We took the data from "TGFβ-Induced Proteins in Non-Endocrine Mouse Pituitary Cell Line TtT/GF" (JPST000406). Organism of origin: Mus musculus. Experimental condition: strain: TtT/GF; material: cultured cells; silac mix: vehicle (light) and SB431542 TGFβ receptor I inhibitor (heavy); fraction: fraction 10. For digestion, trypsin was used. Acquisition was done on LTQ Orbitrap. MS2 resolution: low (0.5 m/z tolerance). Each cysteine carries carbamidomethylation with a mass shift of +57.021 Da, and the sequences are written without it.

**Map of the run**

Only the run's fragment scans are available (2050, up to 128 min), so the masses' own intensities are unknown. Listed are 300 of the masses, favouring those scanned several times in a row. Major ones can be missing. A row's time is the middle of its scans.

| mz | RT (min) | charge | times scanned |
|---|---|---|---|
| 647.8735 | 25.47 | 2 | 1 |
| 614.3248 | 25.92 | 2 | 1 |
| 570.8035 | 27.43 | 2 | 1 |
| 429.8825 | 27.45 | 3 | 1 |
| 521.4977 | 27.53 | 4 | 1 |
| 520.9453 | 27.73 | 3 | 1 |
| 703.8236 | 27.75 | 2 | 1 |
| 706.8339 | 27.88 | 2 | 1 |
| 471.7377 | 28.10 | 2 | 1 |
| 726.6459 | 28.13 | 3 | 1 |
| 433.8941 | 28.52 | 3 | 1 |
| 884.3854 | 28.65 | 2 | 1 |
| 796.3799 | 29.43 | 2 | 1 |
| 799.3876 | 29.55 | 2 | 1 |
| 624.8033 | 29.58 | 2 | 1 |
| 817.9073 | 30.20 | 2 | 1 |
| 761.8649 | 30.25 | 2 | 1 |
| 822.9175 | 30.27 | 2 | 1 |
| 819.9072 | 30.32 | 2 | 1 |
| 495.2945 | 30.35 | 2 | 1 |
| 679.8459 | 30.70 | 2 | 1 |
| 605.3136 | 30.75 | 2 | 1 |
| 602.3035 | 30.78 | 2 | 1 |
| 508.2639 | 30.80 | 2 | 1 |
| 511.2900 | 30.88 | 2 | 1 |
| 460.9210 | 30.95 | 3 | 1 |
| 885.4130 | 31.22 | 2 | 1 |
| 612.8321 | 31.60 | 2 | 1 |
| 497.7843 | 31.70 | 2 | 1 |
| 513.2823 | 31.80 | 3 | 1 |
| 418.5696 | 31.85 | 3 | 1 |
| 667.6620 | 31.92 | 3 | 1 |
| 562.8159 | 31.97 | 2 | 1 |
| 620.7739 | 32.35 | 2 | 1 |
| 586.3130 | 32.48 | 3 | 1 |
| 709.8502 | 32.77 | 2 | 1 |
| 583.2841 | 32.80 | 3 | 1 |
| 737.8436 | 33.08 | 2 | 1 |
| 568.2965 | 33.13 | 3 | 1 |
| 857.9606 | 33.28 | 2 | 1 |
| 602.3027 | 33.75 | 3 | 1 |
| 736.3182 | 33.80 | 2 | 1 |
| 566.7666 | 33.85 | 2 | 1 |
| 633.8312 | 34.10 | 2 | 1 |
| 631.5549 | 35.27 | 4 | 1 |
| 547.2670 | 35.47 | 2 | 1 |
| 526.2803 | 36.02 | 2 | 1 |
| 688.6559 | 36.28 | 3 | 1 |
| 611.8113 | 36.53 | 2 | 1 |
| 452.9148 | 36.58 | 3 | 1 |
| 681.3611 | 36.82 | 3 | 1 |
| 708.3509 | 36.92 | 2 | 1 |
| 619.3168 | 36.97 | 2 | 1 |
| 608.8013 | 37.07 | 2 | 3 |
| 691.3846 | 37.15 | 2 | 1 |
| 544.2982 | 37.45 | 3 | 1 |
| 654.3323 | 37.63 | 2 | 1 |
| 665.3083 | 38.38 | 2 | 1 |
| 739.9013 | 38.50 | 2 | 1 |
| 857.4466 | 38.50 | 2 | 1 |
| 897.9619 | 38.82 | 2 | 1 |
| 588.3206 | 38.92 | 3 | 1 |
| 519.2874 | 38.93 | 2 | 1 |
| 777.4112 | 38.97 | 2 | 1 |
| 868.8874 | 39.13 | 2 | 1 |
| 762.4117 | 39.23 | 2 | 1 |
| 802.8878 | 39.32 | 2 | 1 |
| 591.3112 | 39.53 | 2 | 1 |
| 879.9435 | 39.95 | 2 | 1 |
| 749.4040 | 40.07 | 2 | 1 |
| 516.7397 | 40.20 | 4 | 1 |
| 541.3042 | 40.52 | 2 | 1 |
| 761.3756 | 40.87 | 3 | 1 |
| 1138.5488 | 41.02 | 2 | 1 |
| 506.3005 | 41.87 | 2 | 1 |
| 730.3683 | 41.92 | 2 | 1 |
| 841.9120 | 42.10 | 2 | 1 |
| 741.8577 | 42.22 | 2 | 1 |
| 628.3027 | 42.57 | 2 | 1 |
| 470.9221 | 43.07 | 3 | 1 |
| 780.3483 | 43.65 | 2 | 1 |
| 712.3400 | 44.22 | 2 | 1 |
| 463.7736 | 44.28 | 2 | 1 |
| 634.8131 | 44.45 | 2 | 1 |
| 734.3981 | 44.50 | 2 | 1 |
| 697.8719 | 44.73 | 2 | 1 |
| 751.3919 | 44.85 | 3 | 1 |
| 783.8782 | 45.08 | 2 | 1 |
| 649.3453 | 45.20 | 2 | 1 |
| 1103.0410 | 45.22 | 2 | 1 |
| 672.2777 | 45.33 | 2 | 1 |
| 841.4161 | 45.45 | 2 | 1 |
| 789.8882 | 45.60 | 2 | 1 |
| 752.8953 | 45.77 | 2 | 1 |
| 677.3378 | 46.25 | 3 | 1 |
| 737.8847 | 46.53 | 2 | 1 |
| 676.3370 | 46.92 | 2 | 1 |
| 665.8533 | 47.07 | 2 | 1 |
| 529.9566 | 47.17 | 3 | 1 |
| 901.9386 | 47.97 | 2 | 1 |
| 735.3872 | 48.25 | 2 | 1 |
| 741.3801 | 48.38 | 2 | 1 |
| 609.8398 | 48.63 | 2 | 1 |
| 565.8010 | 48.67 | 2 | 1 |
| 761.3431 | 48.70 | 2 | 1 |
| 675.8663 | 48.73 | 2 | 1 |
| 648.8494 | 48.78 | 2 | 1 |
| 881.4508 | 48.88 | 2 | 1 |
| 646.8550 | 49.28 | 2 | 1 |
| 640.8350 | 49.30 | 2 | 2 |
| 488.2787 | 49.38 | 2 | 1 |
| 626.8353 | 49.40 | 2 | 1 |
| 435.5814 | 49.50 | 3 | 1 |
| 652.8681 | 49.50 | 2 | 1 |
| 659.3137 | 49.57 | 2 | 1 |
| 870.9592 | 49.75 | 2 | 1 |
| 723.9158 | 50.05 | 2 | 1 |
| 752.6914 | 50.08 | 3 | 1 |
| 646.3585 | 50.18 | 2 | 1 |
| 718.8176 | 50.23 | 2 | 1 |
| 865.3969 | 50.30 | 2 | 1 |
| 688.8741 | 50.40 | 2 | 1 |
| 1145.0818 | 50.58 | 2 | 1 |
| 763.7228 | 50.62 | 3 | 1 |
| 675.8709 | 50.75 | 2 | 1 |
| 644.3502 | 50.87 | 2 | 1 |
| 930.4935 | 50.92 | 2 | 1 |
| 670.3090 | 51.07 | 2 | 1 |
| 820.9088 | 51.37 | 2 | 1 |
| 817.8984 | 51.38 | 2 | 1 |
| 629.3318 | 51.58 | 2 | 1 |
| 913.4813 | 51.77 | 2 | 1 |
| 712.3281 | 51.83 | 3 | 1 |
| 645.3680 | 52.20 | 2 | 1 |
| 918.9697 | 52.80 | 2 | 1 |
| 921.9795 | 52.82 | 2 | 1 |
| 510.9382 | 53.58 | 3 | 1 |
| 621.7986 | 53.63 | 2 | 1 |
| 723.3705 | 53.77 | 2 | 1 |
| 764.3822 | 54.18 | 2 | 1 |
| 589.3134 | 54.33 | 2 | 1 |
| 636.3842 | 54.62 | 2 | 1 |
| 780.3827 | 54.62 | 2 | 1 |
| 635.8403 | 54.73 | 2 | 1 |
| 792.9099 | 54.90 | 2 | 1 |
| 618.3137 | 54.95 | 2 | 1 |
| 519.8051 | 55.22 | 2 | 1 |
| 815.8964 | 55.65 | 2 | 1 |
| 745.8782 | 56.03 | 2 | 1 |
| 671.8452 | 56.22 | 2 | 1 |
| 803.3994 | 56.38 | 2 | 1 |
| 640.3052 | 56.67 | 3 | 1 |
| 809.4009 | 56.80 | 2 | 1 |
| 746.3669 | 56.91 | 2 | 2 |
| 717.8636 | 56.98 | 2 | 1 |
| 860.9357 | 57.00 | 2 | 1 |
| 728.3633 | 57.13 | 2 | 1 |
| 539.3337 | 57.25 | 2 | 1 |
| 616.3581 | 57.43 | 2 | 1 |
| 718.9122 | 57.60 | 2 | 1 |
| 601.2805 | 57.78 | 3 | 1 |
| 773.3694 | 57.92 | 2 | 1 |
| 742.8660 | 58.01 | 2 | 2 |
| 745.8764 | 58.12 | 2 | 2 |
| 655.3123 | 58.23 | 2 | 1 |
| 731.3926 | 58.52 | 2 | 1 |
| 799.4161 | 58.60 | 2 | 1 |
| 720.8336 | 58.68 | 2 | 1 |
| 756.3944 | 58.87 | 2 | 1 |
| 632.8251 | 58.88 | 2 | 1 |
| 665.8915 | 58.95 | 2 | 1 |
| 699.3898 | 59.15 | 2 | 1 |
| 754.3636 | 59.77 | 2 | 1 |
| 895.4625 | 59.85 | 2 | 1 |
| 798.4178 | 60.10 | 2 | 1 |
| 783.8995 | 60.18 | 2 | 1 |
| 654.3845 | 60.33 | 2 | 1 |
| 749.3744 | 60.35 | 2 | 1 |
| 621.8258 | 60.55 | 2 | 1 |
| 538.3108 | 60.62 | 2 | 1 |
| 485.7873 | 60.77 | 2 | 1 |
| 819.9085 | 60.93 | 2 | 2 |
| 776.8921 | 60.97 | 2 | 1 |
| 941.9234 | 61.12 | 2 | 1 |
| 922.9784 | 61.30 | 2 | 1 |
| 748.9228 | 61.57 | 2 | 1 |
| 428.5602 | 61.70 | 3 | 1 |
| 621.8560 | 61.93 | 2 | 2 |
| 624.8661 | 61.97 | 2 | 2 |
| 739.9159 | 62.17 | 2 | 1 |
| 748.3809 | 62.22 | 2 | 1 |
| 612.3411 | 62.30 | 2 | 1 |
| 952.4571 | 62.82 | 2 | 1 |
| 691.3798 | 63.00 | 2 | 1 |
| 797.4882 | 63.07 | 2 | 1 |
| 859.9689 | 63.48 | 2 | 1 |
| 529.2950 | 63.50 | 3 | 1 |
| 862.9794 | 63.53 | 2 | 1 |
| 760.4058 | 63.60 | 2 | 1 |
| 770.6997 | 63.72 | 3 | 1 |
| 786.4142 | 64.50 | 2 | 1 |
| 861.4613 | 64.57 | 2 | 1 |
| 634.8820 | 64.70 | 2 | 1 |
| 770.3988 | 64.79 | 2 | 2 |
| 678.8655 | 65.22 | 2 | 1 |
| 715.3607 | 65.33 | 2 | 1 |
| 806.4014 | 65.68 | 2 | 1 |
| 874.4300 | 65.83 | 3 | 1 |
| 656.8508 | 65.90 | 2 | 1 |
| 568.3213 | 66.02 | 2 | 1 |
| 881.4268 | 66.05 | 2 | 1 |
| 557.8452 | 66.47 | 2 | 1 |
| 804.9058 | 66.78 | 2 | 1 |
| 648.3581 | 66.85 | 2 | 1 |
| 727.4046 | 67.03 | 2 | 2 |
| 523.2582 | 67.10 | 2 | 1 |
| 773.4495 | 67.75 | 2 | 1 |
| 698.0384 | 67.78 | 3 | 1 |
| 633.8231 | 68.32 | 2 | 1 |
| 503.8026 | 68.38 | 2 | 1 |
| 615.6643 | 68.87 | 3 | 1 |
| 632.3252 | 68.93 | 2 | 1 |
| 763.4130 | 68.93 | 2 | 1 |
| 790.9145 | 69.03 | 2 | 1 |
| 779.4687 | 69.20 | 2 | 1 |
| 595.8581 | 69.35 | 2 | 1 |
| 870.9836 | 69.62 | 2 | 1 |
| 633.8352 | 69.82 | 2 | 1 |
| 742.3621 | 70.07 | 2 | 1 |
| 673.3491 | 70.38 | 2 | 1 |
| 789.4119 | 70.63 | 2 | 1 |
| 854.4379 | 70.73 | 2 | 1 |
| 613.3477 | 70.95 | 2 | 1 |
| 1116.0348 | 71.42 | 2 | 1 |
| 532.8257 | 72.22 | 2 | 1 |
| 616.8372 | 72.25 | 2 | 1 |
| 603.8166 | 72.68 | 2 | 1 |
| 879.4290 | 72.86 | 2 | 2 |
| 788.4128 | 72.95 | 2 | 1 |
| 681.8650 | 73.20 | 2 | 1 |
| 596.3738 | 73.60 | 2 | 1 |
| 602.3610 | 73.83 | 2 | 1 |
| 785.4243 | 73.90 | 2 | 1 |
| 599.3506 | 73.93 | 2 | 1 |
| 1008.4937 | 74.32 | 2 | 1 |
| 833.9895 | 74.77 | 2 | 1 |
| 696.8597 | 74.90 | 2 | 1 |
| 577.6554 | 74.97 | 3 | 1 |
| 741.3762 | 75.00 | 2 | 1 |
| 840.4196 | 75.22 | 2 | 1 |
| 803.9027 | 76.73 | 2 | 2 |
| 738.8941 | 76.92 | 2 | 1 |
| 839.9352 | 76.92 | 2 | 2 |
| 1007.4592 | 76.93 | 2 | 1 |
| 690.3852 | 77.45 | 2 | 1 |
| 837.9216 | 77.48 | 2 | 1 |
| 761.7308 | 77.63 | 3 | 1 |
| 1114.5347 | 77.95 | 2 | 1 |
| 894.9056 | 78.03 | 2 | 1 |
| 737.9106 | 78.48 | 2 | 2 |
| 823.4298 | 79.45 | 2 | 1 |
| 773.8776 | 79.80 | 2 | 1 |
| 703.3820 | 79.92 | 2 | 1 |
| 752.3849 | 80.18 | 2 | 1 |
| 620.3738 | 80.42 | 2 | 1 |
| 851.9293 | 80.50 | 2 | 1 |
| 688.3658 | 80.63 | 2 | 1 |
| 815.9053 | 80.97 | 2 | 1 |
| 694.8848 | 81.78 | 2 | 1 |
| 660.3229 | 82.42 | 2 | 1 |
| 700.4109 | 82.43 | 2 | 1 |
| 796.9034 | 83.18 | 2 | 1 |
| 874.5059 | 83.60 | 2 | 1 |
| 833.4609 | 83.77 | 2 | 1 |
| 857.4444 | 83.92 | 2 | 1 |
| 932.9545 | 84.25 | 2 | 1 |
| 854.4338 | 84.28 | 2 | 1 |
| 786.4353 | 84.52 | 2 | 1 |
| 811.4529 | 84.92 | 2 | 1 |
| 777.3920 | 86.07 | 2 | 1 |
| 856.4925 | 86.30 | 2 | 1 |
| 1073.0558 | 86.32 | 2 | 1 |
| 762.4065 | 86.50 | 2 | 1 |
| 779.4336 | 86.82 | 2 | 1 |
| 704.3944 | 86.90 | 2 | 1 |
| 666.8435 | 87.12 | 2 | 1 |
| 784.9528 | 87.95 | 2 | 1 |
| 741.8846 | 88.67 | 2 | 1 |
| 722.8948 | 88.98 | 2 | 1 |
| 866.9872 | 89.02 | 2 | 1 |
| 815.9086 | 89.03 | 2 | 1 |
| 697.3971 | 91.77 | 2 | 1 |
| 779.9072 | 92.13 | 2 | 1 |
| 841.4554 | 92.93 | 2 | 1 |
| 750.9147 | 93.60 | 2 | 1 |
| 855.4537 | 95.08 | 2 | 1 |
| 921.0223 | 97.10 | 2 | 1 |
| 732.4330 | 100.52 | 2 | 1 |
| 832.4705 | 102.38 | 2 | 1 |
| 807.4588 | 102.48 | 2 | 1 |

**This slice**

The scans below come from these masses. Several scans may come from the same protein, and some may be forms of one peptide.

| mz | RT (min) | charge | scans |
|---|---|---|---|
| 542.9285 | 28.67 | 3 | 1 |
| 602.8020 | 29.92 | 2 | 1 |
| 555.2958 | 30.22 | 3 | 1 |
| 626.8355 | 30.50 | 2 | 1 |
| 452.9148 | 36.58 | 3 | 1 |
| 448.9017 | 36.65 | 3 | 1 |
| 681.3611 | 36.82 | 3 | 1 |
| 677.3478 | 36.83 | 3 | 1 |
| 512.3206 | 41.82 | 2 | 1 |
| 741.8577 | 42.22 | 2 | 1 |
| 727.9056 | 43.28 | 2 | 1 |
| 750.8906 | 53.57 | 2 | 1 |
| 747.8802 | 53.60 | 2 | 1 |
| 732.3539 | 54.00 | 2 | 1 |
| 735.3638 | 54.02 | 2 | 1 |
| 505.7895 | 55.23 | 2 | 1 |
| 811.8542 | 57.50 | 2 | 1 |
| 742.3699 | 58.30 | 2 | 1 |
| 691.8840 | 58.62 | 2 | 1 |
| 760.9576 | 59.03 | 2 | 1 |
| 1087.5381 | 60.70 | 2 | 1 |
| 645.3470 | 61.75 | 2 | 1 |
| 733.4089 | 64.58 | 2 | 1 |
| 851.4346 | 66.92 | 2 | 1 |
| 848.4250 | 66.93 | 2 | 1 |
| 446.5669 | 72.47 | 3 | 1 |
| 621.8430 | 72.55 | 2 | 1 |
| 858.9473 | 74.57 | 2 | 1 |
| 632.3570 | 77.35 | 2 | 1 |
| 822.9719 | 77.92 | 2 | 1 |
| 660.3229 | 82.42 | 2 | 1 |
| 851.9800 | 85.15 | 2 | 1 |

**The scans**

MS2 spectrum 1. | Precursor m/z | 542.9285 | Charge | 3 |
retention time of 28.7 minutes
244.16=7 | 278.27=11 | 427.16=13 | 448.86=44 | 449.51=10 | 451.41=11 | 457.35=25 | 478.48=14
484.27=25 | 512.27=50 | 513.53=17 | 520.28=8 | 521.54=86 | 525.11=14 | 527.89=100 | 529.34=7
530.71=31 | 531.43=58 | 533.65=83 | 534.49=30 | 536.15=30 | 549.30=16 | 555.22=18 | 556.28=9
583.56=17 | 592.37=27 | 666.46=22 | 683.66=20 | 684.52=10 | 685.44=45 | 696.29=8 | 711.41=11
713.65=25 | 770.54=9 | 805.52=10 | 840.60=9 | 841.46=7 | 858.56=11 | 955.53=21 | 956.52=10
Marked peaks:
278.27 y2
427.16 b3-NH3
448.86 y8^2
457.35 y12^3
484.27 y9^2
512.27 y4
527.89 y10^2
549.30 b10-H2O^2
555.22 b4-H2O
583.56 y5 or y11-H2O^2
592.37 y11^2
666.46 b12-H2O^2
685.44 y12^2
711.41 y6
Best match: QEWESAGQQAPHPR[Label:13C(6)] (prob. 99%)

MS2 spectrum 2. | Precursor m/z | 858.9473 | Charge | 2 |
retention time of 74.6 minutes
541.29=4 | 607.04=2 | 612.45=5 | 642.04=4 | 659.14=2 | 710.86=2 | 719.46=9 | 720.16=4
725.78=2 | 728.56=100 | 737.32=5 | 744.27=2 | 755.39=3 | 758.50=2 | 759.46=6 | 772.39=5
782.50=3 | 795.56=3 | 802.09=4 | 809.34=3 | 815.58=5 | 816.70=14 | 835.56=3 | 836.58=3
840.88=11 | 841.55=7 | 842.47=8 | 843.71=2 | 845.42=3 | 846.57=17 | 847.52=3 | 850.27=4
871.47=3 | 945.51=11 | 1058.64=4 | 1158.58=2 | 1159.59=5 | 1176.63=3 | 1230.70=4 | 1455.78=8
Marked peaks:
612.45 y6
719.46 y14-H2O^2
728.56 y14^2
755.39 b7-NH3
759.46 y7
772.39 b7
802.09 y15^2
846.57 y8
847.52 y8 iso1
871.47 b8
945.51 y9
1058.64 y10
1158.58 b11-H2O
1176.63 b11
1230.70 y12
1455.78 y14
Best match: NFPQATLVSFATTGEK[Label:13C(6)] (prob. 99%)

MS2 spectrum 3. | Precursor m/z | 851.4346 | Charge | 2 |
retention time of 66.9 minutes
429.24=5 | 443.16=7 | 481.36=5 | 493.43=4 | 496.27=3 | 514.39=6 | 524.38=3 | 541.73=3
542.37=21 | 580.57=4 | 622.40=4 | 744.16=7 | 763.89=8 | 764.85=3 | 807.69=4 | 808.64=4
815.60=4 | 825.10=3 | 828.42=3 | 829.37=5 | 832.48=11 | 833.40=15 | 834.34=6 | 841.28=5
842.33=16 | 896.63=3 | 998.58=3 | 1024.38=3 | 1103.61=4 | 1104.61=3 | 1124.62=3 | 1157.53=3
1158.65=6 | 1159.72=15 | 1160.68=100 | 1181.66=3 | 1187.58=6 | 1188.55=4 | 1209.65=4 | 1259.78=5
Marked peaks:
443.16 b4
493.43 y5
514.39 a5
524.38 b5-H2O
542.37 b5
622.40 y6
832.48 y8-NH3
842.33 precursor-H2O^2
1160.68 y11
1181.66 a11
1209.65 b11
1259.78 y12
Best match: VDIDVPDVNIEGPDAK[Label:13C(6)] (prob. 85%) / other (prob. 15%)

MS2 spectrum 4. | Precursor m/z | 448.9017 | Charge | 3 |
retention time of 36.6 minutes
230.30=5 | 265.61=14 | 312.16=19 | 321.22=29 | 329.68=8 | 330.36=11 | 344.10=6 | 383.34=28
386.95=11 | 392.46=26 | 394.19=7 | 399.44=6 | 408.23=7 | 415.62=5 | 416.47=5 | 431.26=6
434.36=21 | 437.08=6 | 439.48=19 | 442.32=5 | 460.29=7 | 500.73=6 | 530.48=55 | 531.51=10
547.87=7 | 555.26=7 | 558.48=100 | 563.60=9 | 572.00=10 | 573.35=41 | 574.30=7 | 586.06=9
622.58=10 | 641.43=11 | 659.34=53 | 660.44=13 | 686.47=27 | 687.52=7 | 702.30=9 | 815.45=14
Marked peaks:
230.30 b2
265.61 y4^2
312.16 y2
321.22 y5-H2O^2
330.36 y5^2
383.34 y3
386.95 y6^2
399.44 b7-H2O^2
408.23 b7^2
434.36 y7-H2O^2
442.32 b4-H2O
460.29 b4
500.73 y8^2
530.48 y4
531.51 y4 iso1
555.26 b5-H2O
558.48 y9^2
573.35 b5
574.30 b5 iso1
586.06 b10^2
622.58 y10^2
659.34 y5
660.44 y5 iso1
686.47 b6
687.52 b6 iso1
815.45 b7
Best match: TKDDIIEFAHR (prob. 99%)

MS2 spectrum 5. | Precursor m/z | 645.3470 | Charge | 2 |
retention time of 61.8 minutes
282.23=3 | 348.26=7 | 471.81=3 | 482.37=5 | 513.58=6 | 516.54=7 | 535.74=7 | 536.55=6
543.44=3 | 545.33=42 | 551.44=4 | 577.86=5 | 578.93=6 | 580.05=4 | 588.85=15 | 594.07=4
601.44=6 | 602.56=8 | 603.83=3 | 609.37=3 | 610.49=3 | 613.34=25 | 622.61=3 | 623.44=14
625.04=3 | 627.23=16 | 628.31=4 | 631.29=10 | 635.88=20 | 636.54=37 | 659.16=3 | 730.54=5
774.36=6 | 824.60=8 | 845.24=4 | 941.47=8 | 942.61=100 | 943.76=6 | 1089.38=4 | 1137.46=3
Marked peaks:
348.26 b3
471.81 y8^2
516.54 y4
545.33 y9^2
588.85 y10^2
613.34 y5-H2O
631.29 y5 or a6
636.54 precursor-H2O^2
730.54 y6
774.36 b7
942.61 y8
943.76 y8 iso1
Best match: ISM[Oxidation]PDVDLHIK[Label:13C(6)] (prob. 50%) / ISM[Oxidation]PDVDLHLK[Label:13C(6)] (prob. 50%)

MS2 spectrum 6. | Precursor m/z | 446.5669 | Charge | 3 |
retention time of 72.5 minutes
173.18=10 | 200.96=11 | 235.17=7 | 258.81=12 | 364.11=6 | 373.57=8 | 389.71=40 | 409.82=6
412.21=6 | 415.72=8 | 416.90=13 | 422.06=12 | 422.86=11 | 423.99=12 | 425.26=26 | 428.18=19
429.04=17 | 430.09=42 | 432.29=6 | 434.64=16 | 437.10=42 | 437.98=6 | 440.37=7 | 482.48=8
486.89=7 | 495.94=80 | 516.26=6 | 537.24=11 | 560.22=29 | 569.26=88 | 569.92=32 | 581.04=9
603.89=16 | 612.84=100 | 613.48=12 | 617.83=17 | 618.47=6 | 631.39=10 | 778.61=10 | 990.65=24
Marked peaks:
173.18 a2
200.96 b2
258.81 y4^2
389.71 y6^2
486.89 y8-H2O^2
495.94 y8^2
516.26 y4
537.24 b9^2
560.22 b5
569.26 y9^2
603.89 y10-H2O^2
612.84 y10^2
631.39 y5
778.61 y6
990.65 y8
Best match: ISM[Oxidation]PDFDLHLK[Label:13C(6)] (prob. 99%)

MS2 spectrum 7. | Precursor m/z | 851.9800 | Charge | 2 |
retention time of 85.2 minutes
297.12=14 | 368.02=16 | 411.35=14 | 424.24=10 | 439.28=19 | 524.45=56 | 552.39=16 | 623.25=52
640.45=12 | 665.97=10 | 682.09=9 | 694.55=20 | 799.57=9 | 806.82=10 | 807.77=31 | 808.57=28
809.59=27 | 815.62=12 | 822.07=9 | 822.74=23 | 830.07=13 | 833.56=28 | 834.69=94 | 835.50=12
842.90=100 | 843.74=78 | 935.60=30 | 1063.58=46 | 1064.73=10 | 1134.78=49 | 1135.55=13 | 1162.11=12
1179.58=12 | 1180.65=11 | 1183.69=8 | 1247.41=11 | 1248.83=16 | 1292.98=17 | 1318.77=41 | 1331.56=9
Marked peaks:
297.12 b3-NH3
411.35 y3
439.28 b5-NH3
524.45 y4
552.39 b6-NH3
623.25 y5
640.45 b7
694.55 y6
822.74 y7
842.90 precursor-H2O^2
935.60 y8
1063.58 y9
1064.73 y9 iso1
1134.78 y10
1179.58 b12
1180.65 b12 iso1
1292.98 b13
1318.77 y12
Best match: QGQAALAQLQAVLTER[Label:13C(6)] (prob. 99%)

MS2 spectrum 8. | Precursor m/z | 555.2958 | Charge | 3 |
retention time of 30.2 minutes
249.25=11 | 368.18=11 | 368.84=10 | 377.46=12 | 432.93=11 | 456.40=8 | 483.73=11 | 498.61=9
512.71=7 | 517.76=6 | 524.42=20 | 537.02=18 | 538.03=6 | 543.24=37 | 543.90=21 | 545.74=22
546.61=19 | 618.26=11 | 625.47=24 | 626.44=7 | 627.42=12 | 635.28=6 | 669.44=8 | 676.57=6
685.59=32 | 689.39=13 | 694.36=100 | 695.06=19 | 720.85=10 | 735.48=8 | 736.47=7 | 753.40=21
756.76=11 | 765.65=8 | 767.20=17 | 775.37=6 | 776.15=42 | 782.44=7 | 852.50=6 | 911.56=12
Marked peaks:
249.25 a2
377.46 y6^2
432.93 y7-H2O^2
456.40 b7^2
498.61 y8^2
517.76 y12^3
524.42 y4
625.47 y5
626.44 y5 iso1
627.42 y10^2
669.44 b5
685.59 y11-H2O^2
694.36 y11^2
720.85 b11^2
735.48 y6-H2O
753.40 y6
756.76 b12^2
767.20 y12-H2O^2
776.15 y12^2
782.44 b6
911.56 b7
Best match: LYK[Label:13C(6)]EELEQTYHAK[Label:13C(6)] (prob. 99%)

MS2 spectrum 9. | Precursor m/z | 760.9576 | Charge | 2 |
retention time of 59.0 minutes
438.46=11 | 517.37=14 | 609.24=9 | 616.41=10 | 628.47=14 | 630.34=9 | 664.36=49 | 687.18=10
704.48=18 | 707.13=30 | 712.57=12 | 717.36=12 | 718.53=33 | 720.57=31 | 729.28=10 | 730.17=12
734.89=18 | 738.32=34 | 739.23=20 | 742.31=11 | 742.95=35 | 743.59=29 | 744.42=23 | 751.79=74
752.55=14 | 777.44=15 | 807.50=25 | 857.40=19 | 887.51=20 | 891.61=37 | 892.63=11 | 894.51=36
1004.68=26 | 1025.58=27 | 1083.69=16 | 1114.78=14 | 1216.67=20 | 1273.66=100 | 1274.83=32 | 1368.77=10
Marked peaks:
517.37 b5
628.47 y12-H2O^2
630.34 b6
664.36 y6
704.48 y13^2
744.42 b7
751.79 precursor-H2O^2
777.44 y7
857.40 b8
891.61 y8
892.63 y8 iso1
1004.68 y9
1083.69 b10
1216.67 y11
1273.66 y12
1274.83 y12 iso1
1368.77 b13
Best match: LK[Label:13C(6)]GPDINLPEVSVK[Label:13C(6)] (prob. 99%)

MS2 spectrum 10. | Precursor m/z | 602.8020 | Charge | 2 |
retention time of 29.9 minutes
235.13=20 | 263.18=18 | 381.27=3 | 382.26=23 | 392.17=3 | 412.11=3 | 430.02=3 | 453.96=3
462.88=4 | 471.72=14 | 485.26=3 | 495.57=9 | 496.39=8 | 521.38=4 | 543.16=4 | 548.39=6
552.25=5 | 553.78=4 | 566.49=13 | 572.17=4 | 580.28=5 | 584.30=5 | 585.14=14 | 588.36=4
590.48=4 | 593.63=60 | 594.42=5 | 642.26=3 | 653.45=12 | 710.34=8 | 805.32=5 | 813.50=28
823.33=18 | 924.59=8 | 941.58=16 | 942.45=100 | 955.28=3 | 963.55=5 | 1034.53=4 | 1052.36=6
Marked peaks:
235.13 a2
263.18 b2
382.26 y3
392.17 b3
471.72 y8^2
495.57 y4
521.38 y9^2
548.39 y5-H2O
552.25 b4
566.49 y5
593.63 precursor-H2O^2
653.45 y6
710.34 b6
805.32 b7-H2O
813.50 y7
823.33 b7
924.59 b8 or y8-H2O
942.45 y8
1034.53 b9-H2O
Best match: YVECSALTQK[Label:13C(6)] (prob. 99%)

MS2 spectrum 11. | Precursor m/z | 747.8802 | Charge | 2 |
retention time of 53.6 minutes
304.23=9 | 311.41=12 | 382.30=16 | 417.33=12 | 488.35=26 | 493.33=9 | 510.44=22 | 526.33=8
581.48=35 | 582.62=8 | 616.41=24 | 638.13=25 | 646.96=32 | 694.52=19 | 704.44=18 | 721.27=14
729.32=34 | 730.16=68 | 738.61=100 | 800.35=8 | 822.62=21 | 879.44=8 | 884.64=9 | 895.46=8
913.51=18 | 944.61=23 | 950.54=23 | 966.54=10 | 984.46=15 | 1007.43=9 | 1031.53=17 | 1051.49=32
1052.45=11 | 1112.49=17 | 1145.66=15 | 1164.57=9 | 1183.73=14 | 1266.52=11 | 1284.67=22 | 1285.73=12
Marked peaks:
304.23 y2
417.33 y3
488.35 y4
616.41 y5
646.96 y11^2
729.32 y6
738.61 precursor-H2O^2
879.44 b8
944.61 y8
1007.43 b9
1031.53 y9
1145.66 y10
Best match: TTFNSSQLQALER (prob. 99%)

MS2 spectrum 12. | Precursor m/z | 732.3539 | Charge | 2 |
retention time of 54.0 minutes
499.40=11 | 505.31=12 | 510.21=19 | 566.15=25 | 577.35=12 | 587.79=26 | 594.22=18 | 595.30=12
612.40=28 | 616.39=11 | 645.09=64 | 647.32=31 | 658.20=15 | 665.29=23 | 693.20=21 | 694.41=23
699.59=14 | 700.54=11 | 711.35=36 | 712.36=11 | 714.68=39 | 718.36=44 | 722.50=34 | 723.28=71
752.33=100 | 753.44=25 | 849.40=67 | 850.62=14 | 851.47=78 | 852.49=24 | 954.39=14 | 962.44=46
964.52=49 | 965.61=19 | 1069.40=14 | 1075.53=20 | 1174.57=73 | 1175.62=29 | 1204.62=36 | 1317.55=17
Marked peaks:
510.21 y4
647.32 y5
718.36 y6
723.28 precursor-H2O^2
849.40 y7
954.39 b8
962.44 y8
1069.40 b9
1075.53 y9
1204.62 y10
1317.55 b11
Best match: MQELLMAHDFTK (prob. 99%)

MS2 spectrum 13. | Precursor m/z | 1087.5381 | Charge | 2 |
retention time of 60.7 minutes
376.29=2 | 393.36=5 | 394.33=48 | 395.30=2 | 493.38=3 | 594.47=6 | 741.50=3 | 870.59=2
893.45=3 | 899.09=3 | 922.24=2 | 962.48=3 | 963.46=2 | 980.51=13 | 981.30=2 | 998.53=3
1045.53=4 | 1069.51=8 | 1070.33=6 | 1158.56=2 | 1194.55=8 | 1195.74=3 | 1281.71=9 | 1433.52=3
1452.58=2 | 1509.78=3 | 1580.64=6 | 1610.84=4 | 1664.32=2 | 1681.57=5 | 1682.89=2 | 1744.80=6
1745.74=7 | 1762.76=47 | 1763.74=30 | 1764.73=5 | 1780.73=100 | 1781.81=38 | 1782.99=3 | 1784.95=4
Marked peaks:
376.29 y4-H2O
394.33 y4
395.30 y4 iso1
493.38 y5
594.47 y6
741.50 y7
893.45 b9
899.09 y18^2
962.48 b10-H2O
998.53 y9
1158.56 b12-H2O
1194.55 y11
1195.74 y11 iso1
1281.71 y12
1509.78 y15
1580.64 b15
1610.84 y16
1762.76 b17-H2O
1763.74 b17-H2O iso1
1780.73 b17
1781.81 b17 iso1
Best match: ITYGETGGNSPVQEFTVPGSK[Label:13C(6)] (prob. 99%)

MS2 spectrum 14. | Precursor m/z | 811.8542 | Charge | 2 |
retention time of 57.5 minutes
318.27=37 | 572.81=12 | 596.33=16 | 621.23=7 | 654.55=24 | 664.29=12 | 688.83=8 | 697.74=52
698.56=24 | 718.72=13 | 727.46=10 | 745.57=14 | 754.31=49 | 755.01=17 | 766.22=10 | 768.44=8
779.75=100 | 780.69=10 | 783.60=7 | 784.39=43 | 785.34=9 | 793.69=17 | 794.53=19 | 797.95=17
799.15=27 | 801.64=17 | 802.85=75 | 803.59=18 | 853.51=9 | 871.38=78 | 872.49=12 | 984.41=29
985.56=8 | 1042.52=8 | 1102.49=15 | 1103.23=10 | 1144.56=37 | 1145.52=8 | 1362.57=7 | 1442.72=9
Marked peaks:
318.27 y2
572.81 y9^2
596.33 y4
621.23 b5-H2O
654.55 y10^2
688.83 y11-H2O^2
697.74 y11^2
727.46 y5
745.57 y12-H2O^2
754.31 y12^2
784.39 y6
785.34 y6 iso1
802.85 precursor-H2O^2
853.51 y7-H2O
871.38 y7
872.49 y7 iso1
984.41 y8
985.56 y8 iso1
1144.56 y9
1145.52 y9 iso1
1442.72 b12
Best match: DLSYCLSGMYDHR[Label:13C(6)] (prob. 99%)

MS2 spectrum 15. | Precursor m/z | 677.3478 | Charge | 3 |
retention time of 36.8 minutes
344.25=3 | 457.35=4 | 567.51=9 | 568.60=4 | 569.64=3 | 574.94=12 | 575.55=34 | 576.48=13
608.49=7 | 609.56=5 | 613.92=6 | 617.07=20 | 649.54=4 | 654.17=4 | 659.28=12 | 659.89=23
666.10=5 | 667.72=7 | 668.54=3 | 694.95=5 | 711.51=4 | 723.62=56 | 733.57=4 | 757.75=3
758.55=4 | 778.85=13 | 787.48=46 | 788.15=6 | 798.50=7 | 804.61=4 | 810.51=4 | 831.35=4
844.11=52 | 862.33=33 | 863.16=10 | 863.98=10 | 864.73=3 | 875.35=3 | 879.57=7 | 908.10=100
Marked peaks:
344.25 b4
457.35 b5
567.51 b6-H2O
575.55 y5
576.48 y5 iso1
613.92 b12^2
617.07 y12^2
649.54 b13^2
694.95 y13^2
723.62 y14^2
733.57 y7
778.85 y15-H2O^2 or y15-NH3^2
787.48 y15^2
798.50 b8
804.61 y8
844.11 y16^2
879.57 y17^2
908.10 y18^2
Best match: SQGAIQGRPPYAASAEEVAK (prob. 99%)

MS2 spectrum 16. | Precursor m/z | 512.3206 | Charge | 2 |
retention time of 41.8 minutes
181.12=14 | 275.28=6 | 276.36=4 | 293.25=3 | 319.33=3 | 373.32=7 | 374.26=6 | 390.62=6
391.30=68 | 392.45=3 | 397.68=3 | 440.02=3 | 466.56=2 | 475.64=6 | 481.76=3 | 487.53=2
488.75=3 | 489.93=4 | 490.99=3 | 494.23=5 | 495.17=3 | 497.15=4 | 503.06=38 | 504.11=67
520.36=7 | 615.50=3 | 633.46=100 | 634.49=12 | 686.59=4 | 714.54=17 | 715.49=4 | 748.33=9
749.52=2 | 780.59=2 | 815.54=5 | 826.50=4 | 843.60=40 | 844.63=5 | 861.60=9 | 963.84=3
Marked peaks:
181.12 y1
293.25 y2-NH3
373.32 b3-H2O
391.30 b3
392.45 b3 iso1
503.06 precursor-H2O^2
520.36 y4
615.50 y5-H2O
633.46 y5
634.49 y5 iso1
686.59 a6
714.54 b6
715.49 b6 iso1
748.33 y6
749.52 y6 iso1
815.54 a7
826.50 b7-NH3
843.60 b7
861.60 y7
Best match: R[Label:13C(6)]LDLPIER[Label:13C(6)] (prob. 99%)

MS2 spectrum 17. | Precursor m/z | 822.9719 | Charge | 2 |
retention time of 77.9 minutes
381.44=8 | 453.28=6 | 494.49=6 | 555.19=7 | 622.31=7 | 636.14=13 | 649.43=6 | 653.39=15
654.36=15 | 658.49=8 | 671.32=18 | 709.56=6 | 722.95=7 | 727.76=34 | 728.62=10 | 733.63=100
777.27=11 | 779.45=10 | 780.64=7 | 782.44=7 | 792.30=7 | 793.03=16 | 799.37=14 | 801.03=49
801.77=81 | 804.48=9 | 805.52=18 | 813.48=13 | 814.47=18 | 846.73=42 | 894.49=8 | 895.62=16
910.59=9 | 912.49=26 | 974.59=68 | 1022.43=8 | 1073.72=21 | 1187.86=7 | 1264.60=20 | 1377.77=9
Marked peaks:
381.44 y3
494.49 y4
555.19 b5-NH3
649.43 y12-H2O^2
653.39 b6-H2O
658.49 y12^2
671.32 b6
722.95 y13^2
733.63 y7
779.45 y14^2
782.44 b7-NH3
799.37 b7
846.73 y8
894.49 b8-H2O
912.49 b8
974.59 y9
1073.72 y10
1187.86 y11
1264.60 b12
1377.77 b13
Best match: SLEQNVQLPAALLSR[Label:13C(6)] (prob. 99%)

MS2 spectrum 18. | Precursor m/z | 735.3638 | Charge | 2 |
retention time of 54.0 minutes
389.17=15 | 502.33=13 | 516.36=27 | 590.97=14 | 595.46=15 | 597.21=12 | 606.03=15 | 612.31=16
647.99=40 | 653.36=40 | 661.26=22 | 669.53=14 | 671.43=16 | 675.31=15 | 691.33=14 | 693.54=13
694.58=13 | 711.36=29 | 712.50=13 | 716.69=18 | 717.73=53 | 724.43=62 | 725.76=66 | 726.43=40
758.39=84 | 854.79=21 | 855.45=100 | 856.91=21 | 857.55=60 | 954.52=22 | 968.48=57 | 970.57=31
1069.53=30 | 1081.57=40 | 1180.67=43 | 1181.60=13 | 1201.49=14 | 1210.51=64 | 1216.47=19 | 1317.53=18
Relative to scan 12, this peptide measures about 6.02 Da heavier. Shared peaks include scan 12's b8, b9 and b11. Moved by the same mass: that scan's y4 to 516.36, y5 to 653.36, y6 to 724.43, y7 to 855.45, y8 to 968.48.
Marked peaks:
389.17 b3
502.33 b4
516.36 y4
606.03 y10^2
653.36 y5
724.43 y6
726.43 precursor-H2O^2
855.45 y7
954.52 b8
968.48 y8
1069.53 b9
1081.57 y9
1210.51 y10
1216.47 b10
1317.53 b11
Best match: MQELLMAHDFTK[Label:13C(6)] (prob. 99%)

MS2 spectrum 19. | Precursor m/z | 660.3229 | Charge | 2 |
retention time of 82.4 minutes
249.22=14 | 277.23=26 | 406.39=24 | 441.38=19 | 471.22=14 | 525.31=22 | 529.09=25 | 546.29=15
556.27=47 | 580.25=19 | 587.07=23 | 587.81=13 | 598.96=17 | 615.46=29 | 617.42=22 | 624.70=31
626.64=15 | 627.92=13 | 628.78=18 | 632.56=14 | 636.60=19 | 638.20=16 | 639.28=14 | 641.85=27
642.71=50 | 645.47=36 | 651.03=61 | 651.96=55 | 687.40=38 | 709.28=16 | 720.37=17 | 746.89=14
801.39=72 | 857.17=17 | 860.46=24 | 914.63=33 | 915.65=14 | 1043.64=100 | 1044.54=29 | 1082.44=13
Marked peaks:
249.22 a2
277.23 b2
406.39 b3
441.38 y3
556.27 y4
587.07 y9^2
615.46 b5-H2O
651.03 precursor-H2O^2
687.40 y5
801.39 y6
914.63 y7
915.65 y7 iso1
1043.64 y8
1044.54 y8 iso1
Best match: FEELNMDLFR[Label:13C(6)] (prob. 99%)

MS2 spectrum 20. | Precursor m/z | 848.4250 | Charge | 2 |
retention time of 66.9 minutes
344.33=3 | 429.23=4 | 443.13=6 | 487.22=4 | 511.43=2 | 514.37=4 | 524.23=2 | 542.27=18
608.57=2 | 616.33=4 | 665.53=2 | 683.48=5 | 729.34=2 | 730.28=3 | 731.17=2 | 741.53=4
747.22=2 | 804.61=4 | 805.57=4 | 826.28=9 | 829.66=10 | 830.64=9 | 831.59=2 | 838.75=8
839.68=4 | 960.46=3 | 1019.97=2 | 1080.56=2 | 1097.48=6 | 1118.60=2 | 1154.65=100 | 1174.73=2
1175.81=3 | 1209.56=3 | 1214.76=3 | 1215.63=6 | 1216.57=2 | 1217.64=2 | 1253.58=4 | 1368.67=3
Marked peaks:
443.13 b4
487.22 y5
514.37 a5
524.23 b5-H2O
542.27 b5
616.33 y6
729.34 y7
741.53 y14^2
826.28 y8-NH3
1080.56 b10
1154.65 y11
1209.56 b11
1253.58 y12
1368.67 y13
Best match: VDIDVPDVNIEGPDAK (prob. 35%) / other (prob. 65%)

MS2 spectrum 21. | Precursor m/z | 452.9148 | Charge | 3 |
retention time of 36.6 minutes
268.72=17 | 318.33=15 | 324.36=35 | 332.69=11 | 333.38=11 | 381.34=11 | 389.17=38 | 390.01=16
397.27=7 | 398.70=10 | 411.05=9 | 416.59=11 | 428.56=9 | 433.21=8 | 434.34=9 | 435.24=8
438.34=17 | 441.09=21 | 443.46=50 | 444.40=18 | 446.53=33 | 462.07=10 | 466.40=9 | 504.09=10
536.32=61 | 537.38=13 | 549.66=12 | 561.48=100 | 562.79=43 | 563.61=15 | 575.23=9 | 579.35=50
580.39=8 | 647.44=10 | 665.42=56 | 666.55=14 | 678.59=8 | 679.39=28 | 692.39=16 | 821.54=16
Marked peaks:
268.72 y4^2
318.33 y2
333.38 y5^2
389.17 y3
446.53 y7^2
466.40 b4
504.09 y8^2
536.32 y4
537.38 y4 iso1
561.48 y9^2
579.35 b5
580.39 b5 iso1
665.42 y5
666.55 y5 iso1
692.39 b6
821.54 b7
Best match: TK[Label:13C(6)]DDIIEFAHR[Label:13C(6)] (prob. 99%)

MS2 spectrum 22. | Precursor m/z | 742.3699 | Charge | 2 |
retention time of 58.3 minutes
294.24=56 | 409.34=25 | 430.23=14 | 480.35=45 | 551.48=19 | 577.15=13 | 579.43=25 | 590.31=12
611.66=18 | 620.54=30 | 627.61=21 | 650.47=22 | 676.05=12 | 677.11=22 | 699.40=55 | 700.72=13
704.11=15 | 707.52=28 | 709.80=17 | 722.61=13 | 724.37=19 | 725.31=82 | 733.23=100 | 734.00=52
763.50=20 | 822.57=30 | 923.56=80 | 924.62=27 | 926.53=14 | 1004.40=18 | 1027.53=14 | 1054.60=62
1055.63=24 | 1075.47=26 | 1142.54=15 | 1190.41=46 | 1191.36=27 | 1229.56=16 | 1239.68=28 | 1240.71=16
Marked peaks:
294.24 y2
409.34 y3
430.23 b4
480.35 y4
579.43 y5
620.54 y11^2
677.11 y12^2
707.52 y6
733.23 precursor-H2O^2
822.57 y7
923.56 y8
924.62 y8 iso1
1004.40 b9
1054.60 y9
1055.63 y9 iso1
1075.47 b10
1239.68 y11
1240.71 y11 iso1
Best match: MLGQMTDQVADLR[Label:13C(6)] (prob. 99%)

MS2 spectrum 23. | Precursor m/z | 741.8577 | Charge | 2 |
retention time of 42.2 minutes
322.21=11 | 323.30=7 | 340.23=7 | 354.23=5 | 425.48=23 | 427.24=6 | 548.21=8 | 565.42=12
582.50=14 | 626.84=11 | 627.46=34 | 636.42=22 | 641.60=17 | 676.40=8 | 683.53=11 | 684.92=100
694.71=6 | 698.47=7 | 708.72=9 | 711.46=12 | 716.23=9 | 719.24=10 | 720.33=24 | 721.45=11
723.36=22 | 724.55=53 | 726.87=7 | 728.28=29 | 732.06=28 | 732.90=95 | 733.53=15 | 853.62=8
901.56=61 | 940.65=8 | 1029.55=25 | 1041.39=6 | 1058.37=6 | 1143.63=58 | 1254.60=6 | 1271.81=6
Marked peaks:
322.21 b3-H2O
340.23 b3
425.48 y3
565.42 b5-NH3
582.50 b5
627.46 y10-H2O^2
636.42 y10^2
641.60 y5
684.92 y11^2
732.90 precursor-H2O^2
901.56 y7
1029.55 y8
1041.39 b9-NH3
1058.37 b9
1143.63 y9
1254.60 y10-NH3
1271.81 y10
Best match: NPQNQYPSELMR[Label:13C(6)] (prob. 99%)

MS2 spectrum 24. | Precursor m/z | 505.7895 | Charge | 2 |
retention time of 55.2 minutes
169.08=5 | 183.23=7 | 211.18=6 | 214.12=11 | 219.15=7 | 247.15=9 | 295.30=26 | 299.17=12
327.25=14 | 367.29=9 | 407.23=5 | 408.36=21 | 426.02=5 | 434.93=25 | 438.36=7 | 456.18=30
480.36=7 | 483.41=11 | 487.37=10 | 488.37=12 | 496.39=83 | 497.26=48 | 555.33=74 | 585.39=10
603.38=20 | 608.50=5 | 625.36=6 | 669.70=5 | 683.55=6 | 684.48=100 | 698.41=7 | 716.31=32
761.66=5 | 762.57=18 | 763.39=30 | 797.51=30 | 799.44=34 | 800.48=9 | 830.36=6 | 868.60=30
Marked peaks:
214.12 b3
295.30 y2
327.25 b4
408.36 y3
434.93 y7^2
438.36 b5-H2O
456.18 b5
496.39 precursor-H2O^2
555.33 y4
585.39 b6-H2O
603.38 b6
684.48 y5
698.41 b7-H2O
716.31 b7
797.51 y6
830.36 b8
868.60 y7
Best match: AAALEFLNR[Label:13C(6)] (prob. 99%)

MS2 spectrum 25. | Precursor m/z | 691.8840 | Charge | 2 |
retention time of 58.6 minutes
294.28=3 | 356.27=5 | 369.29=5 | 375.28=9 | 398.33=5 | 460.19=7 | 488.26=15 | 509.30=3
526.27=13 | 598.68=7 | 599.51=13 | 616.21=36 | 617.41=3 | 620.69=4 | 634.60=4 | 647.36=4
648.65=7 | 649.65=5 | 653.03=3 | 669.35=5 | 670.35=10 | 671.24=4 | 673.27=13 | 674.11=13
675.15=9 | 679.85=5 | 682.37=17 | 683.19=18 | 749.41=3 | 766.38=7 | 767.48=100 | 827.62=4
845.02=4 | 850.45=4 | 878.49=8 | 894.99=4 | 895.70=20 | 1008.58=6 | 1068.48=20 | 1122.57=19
Marked peaks:
369.29 y3
375.28 b3
460.19 a4
488.26 b4
599.51 b5-NH3
616.21 b5
617.41 b5 iso1
670.35 y6
671.24 y6 iso1
683.19 precursor-H2O^2
749.41 y7-H2O
767.48 y7
878.49 y8-NH3
895.70 y8
1008.58 y9
1122.57 y10
Best match: FINLQPSTLTDK[Label:13C(6)] (prob. 99%)

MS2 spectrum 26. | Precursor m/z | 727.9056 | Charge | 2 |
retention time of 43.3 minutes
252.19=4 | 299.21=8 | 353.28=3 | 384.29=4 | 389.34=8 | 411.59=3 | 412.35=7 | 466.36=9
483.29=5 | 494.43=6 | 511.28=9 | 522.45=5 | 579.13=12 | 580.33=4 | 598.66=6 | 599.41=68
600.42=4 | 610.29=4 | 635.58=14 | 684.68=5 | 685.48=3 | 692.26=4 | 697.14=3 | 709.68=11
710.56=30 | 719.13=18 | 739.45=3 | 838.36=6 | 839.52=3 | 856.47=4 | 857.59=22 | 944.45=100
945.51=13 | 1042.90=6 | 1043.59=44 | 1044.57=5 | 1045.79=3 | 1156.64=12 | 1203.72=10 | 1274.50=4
Marked peaks:
252.19 y2
299.21 b3
384.29 a4
389.34 y3
412.35 b4
483.29 a5
494.43 b5-NH3
511.28 b5
522.45 y9^2
579.13 y10^2
599.41 y5
600.42 y5 iso1
635.58 y11^2
719.13 precursor-H2O^2
838.36 b8-H2O
856.47 b8
857.59 y7
944.45 y8
945.51 y8 iso1
1043.59 y9
1044.57 y9 iso1
1156.64 y10
1203.72 b11
Best match: GQLLVSEEPLHAR[Label:13C(6)] (prob. 99%)

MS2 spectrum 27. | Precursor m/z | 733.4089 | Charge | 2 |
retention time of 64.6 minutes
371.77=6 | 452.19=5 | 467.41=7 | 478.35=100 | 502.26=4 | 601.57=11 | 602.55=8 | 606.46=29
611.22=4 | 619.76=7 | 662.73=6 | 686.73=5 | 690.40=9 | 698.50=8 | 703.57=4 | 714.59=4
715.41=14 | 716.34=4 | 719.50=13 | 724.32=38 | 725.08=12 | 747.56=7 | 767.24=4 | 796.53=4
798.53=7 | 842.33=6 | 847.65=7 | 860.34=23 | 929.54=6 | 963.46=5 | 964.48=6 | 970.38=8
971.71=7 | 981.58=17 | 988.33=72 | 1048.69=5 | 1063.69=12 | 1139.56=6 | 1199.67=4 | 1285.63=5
Marked peaks:
478.35 y4
601.57 b6-H2O
606.46 y5
662.73 y11^2
719.50 y6
724.32 precursor-H2O^2
747.56 b7
847.65 y7
860.34 b8
971.71 b9-NH3
988.33 b9
1063.69 y9
1285.63 b12
Best match: AAFLSEQLQPLSR[Label:13C(6)] (prob. 99%)

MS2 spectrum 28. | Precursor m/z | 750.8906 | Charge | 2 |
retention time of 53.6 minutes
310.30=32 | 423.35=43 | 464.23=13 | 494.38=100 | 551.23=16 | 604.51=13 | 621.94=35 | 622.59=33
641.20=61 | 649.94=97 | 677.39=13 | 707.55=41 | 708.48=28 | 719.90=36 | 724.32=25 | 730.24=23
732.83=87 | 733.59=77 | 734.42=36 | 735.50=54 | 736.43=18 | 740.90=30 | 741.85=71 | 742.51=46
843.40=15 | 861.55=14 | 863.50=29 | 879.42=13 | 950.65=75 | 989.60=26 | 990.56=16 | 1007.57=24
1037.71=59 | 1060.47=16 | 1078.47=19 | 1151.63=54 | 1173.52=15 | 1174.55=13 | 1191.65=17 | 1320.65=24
Relative to scan 11, this peptide measures about 6.02 Da heavier. Recurring here: scan 11's b8 and b9. Moved by the same mass: that scan's y2 to 310.30, y3 to 423.35, y4 to 494.38, y5 to 622.59, y6 to 735.50.
Marked peaks:
310.30 y2
423.35 y3
464.23 b4
494.38 y4
551.23 b5
604.51 y5-H2O
622.59 y5
649.94 y11^2
735.50 y6
736.43 y6 iso1
741.85 precursor-H2O^2
861.55 b8-H2O
863.50 y7
879.42 b8
950.65 y8
989.60 b9-H2O
1007.57 b9
1037.71 y9
1060.47 b10-H2O
1078.47 b10
1151.63 y10
1173.52 b11-H2O
1174.55 b11-H2O iso1
1191.65 b11
1320.65 b12
Best match: TTFNSSQLQALER[Label:13C(6)] (prob. 99%)

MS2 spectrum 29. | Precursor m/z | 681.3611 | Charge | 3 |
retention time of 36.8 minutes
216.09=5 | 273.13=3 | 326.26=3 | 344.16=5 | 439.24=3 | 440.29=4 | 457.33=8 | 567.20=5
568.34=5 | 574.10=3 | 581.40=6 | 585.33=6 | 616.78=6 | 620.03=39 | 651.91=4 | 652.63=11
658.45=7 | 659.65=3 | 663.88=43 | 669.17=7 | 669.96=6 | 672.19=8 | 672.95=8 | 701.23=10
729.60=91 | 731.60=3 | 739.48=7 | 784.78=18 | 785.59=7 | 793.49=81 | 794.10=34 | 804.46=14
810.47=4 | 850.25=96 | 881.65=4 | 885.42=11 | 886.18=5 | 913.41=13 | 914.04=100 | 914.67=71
Compared with scan 15, this peptide measures about 12.04 Da heavier. The peaks in common include scan 15's b4 and b5. Shifted by that mass, divided by the ion's charge: scan 15's y13^2 to 701.23, y14^2 to 729.60, y15^2 to 793.49, y16^2 to 850.25, y17^2 to 885.42.
Marked peaks:
216.09 b2
273.13 b3
326.26 b4-H2O
344.16 b4
439.24 b5-H2O
440.29 b5-NH3
457.33 b5
585.33 b6
620.03 y12^2
652.63 b13^2 or y19^3
701.23 y13^2
729.60 y14^2
731.60 b15^2
739.48 y7
784.78 y15-H2O^2
793.49 y15^2
804.46 b8
810.47 y8
850.25 y16^2
881.65 y9
885.42 y17^2
914.04 y18^2
Best match: SQGAIQGR[Label:13C(6)]PPYAASAEEVAK[Label:13C(6)] (prob. 99%)

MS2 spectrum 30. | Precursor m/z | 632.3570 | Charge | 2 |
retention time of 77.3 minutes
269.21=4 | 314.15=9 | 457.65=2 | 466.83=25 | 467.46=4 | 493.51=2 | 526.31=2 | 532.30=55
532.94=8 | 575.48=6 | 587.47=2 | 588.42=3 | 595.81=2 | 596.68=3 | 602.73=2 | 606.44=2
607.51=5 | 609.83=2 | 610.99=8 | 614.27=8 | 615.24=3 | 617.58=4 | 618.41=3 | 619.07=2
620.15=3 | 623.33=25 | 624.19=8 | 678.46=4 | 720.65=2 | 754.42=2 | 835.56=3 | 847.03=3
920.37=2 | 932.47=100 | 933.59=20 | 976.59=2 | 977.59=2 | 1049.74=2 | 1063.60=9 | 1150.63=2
Marked peaks:
314.15 b3-H2O
466.83 y8^2
493.51 y4
526.31 b5-H2O
532.30 y9^2
607.51 y5
623.33 precursor-H2O^2
754.42 b7-NH3
835.56 y7
932.47 y8
933.59 y8 iso1
1063.60 y9
1150.63 y10
Best match: ISMPDLNLNLK[Label:13C(6)] (prob. 99%)

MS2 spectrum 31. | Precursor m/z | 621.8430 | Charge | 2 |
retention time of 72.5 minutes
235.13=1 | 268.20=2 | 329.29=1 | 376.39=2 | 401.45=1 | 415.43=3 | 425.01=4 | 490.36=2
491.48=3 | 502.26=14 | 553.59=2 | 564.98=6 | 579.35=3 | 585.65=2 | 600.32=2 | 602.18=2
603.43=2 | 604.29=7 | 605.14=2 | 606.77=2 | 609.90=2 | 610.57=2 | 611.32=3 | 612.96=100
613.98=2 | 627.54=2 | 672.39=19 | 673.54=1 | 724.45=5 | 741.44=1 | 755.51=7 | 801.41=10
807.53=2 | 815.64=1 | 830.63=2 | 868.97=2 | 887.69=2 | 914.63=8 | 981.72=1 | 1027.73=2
Marked peaks:
415.43 y3
502.26 y4
600.32 a6
611.32 b6-NH3
612.96 precursor-H2O^2
672.39 y6
673.54 y6 iso1
724.45 b7-NH3
801.41 y7
914.63 y8
1027.73 y9
Best match: QSILEGLSFSR[Label:13C(6)] (prob. 99%)

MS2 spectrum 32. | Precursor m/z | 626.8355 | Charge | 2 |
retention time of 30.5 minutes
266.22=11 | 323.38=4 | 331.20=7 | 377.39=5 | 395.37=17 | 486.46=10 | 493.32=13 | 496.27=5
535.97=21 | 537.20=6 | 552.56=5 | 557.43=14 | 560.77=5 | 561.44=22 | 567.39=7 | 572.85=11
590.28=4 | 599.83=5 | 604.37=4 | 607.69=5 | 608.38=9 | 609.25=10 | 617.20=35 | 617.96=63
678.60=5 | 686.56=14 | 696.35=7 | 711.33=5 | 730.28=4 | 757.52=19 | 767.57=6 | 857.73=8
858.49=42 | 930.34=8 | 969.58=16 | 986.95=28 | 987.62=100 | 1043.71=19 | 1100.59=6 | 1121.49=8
Marked peaks:
266.22 b2
323.38 y3
377.39 b3-H2O
395.37 b3
486.46 y4
496.27 b4
552.56 y10-H2O^2
557.43 y5
561.44 y10^2
567.39 b5
617.96 precursor-H2O^2
678.60 b6-H2O
686.56 y6
696.35 b6
757.52 y7
767.57 b7
858.49 y8
930.34 b8
969.58 y9-H2O
987.62 y9
1043.71 b9
1100.59 b10
Best match: MK[Label:13C(6)]ETAEAYLGK[Label:13C(6)] (prob. 99%)

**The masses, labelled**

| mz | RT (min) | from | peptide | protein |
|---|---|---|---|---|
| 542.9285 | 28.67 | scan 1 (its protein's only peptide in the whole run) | QEWESAGQQAPHPR[Label:13C(6)] | Dbnl (rests on one peptide) |
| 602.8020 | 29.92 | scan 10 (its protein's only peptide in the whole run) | YVECSALTQK[Label:13C(6)] | Cdc42 (or a close relative) (rests on one peptide) |
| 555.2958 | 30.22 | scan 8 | LYK[Label:13C(6)]EELEQTYHAK[Label:13C(6)] | Lmnb1 |
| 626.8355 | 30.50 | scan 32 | MK[Label:13C(6)]ETAEAYLGK[Label:13C(6)] | Hspa5 |
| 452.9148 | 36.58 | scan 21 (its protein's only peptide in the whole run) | TK[Label:13C(6)]DDIIEFAHR[Label:13C(6)] | Tmx3 (rests on one peptide) |
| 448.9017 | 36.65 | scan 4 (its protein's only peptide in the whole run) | TKDDIIEFAHR | Tmx3 (rests on one peptide) |
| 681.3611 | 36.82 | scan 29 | SQGAIQGR[Label:13C(6)]PPYAASAEEVAK[Label:13C(6)] | FAM120A |
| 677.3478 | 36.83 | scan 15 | SQGAIQGRPPYAASAEEVAK | FAM120A |
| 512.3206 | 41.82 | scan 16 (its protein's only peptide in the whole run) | R[Label:13C(6)]LDLPIER[Label:13C(6)] | Ctps1 (rests on one peptide) |
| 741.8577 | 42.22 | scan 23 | NPQNQYPSELMR[Label:13C(6)] | Mcm7 |
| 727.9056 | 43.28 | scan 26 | GQLLVSEEPLHAR[Label:13C(6)] | Cspg4 |
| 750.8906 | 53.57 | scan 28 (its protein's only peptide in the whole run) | TTFNSSQLQALER[Label:13C(6)] | Prrx1 (or a close relative) (rests on one peptide) |
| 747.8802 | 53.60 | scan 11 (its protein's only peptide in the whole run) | TTFNSSQLQALER | Prrx1 (or a close relative) (rests on one peptide) |
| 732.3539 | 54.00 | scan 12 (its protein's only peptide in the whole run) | MQELLMAHDFTK | Ehd2 (rests on one peptide) |
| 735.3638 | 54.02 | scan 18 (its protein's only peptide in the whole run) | MQELLMAHDFTK[Label:13C(6)] | Ehd2 (rests on one peptide) |
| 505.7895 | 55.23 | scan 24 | AAALEFLNR[Label:13C(6)] | Stip1 |
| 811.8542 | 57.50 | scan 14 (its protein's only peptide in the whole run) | DLSYCLSGMYDHR[Label:13C(6)] | Hnrnpf (rests on one peptide) |
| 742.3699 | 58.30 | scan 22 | MLGQMTDQVADLR[Label:13C(6)] | Vcl |
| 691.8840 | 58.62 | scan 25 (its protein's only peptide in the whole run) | FINLQPSTLTDK[Label:13C(6)] | Atad1 (rests on one peptide) |
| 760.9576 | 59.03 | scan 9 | LK[Label:13C(6)]GPDINLPEVSVK[Label:13C(6)] | Ahnak |
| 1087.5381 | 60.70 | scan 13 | ITYGETGGNSPVQEFTVPGSK[Label:13C(6)] | Fn1 |
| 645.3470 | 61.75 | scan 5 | ISM[Oxidation]PDVDLHIK[Label:13C(6)] (I or L uncertain) | Ahnak |
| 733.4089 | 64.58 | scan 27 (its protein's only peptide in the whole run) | AAFLSEQLQPLSR[Label:13C(6)] | Itga3 (rests on one peptide) |
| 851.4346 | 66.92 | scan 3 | VDIDVPDVNIEGPDAK[Label:13C(6)] | Ahnak |
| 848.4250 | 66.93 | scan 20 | VDIDVPDVNIEGPDAK (only a guess) | Ahnak, if the peptide is right |
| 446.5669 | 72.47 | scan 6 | ISM[Oxidation]PDFDLHLK[Label:13C(6)] | Ahnak |
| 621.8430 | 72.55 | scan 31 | QSILEGLSFSR[Label:13C(6)] | FAM120A |
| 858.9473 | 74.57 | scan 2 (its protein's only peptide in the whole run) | NFPQATLVSFATTGEK[Label:13C(6)] | Emc1 (rests on one peptide) |
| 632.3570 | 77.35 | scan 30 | ISMPDLNLNLK[Label:13C(6)] | Ahnak |
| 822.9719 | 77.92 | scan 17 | SLEQNVQLPAALLSR[Label:13C(6)] | Mcm7 |
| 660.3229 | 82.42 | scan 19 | FEELNMDLFR[Label:13C(6)] | Hspa5 |
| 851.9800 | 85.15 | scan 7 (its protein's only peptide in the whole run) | QGQAALAQLQAVLTER[Label:13C(6)] | Tbcc (rests on one peptide) |

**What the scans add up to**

- Scans 3, 5, 6, 9 and 30: 5 peptides of AHNAK nucleoprotein (Ahnak, E9Q616). These scans cover residues 681-694, 698-708, 1287-1302, 2437-2447 and 2947-2957 of its 5656 residues. Scan 20 may belong here too.
- Scans 15, 29 and 31: 2 peptides of Constitutive coactivator of PPAR-gamma-like protein 1 (FAM120A, Q6A0A9). These scans cover residues 838-848 and 1008-1027 of its 1112 residues.
- Scans 17 and 23: 2 peptides of DNA replication licensing factor MCM7 (Mcm7, Q61881). These scans cover residues 121-132 and 500-514 of its 719 residues.
- Scans 19 and 32: 2 peptides of Endoplasmic reticulum chaperone BiP (Hspa5, P20029). These scans cover residues 154-164 and 328-337 of its 655 residues.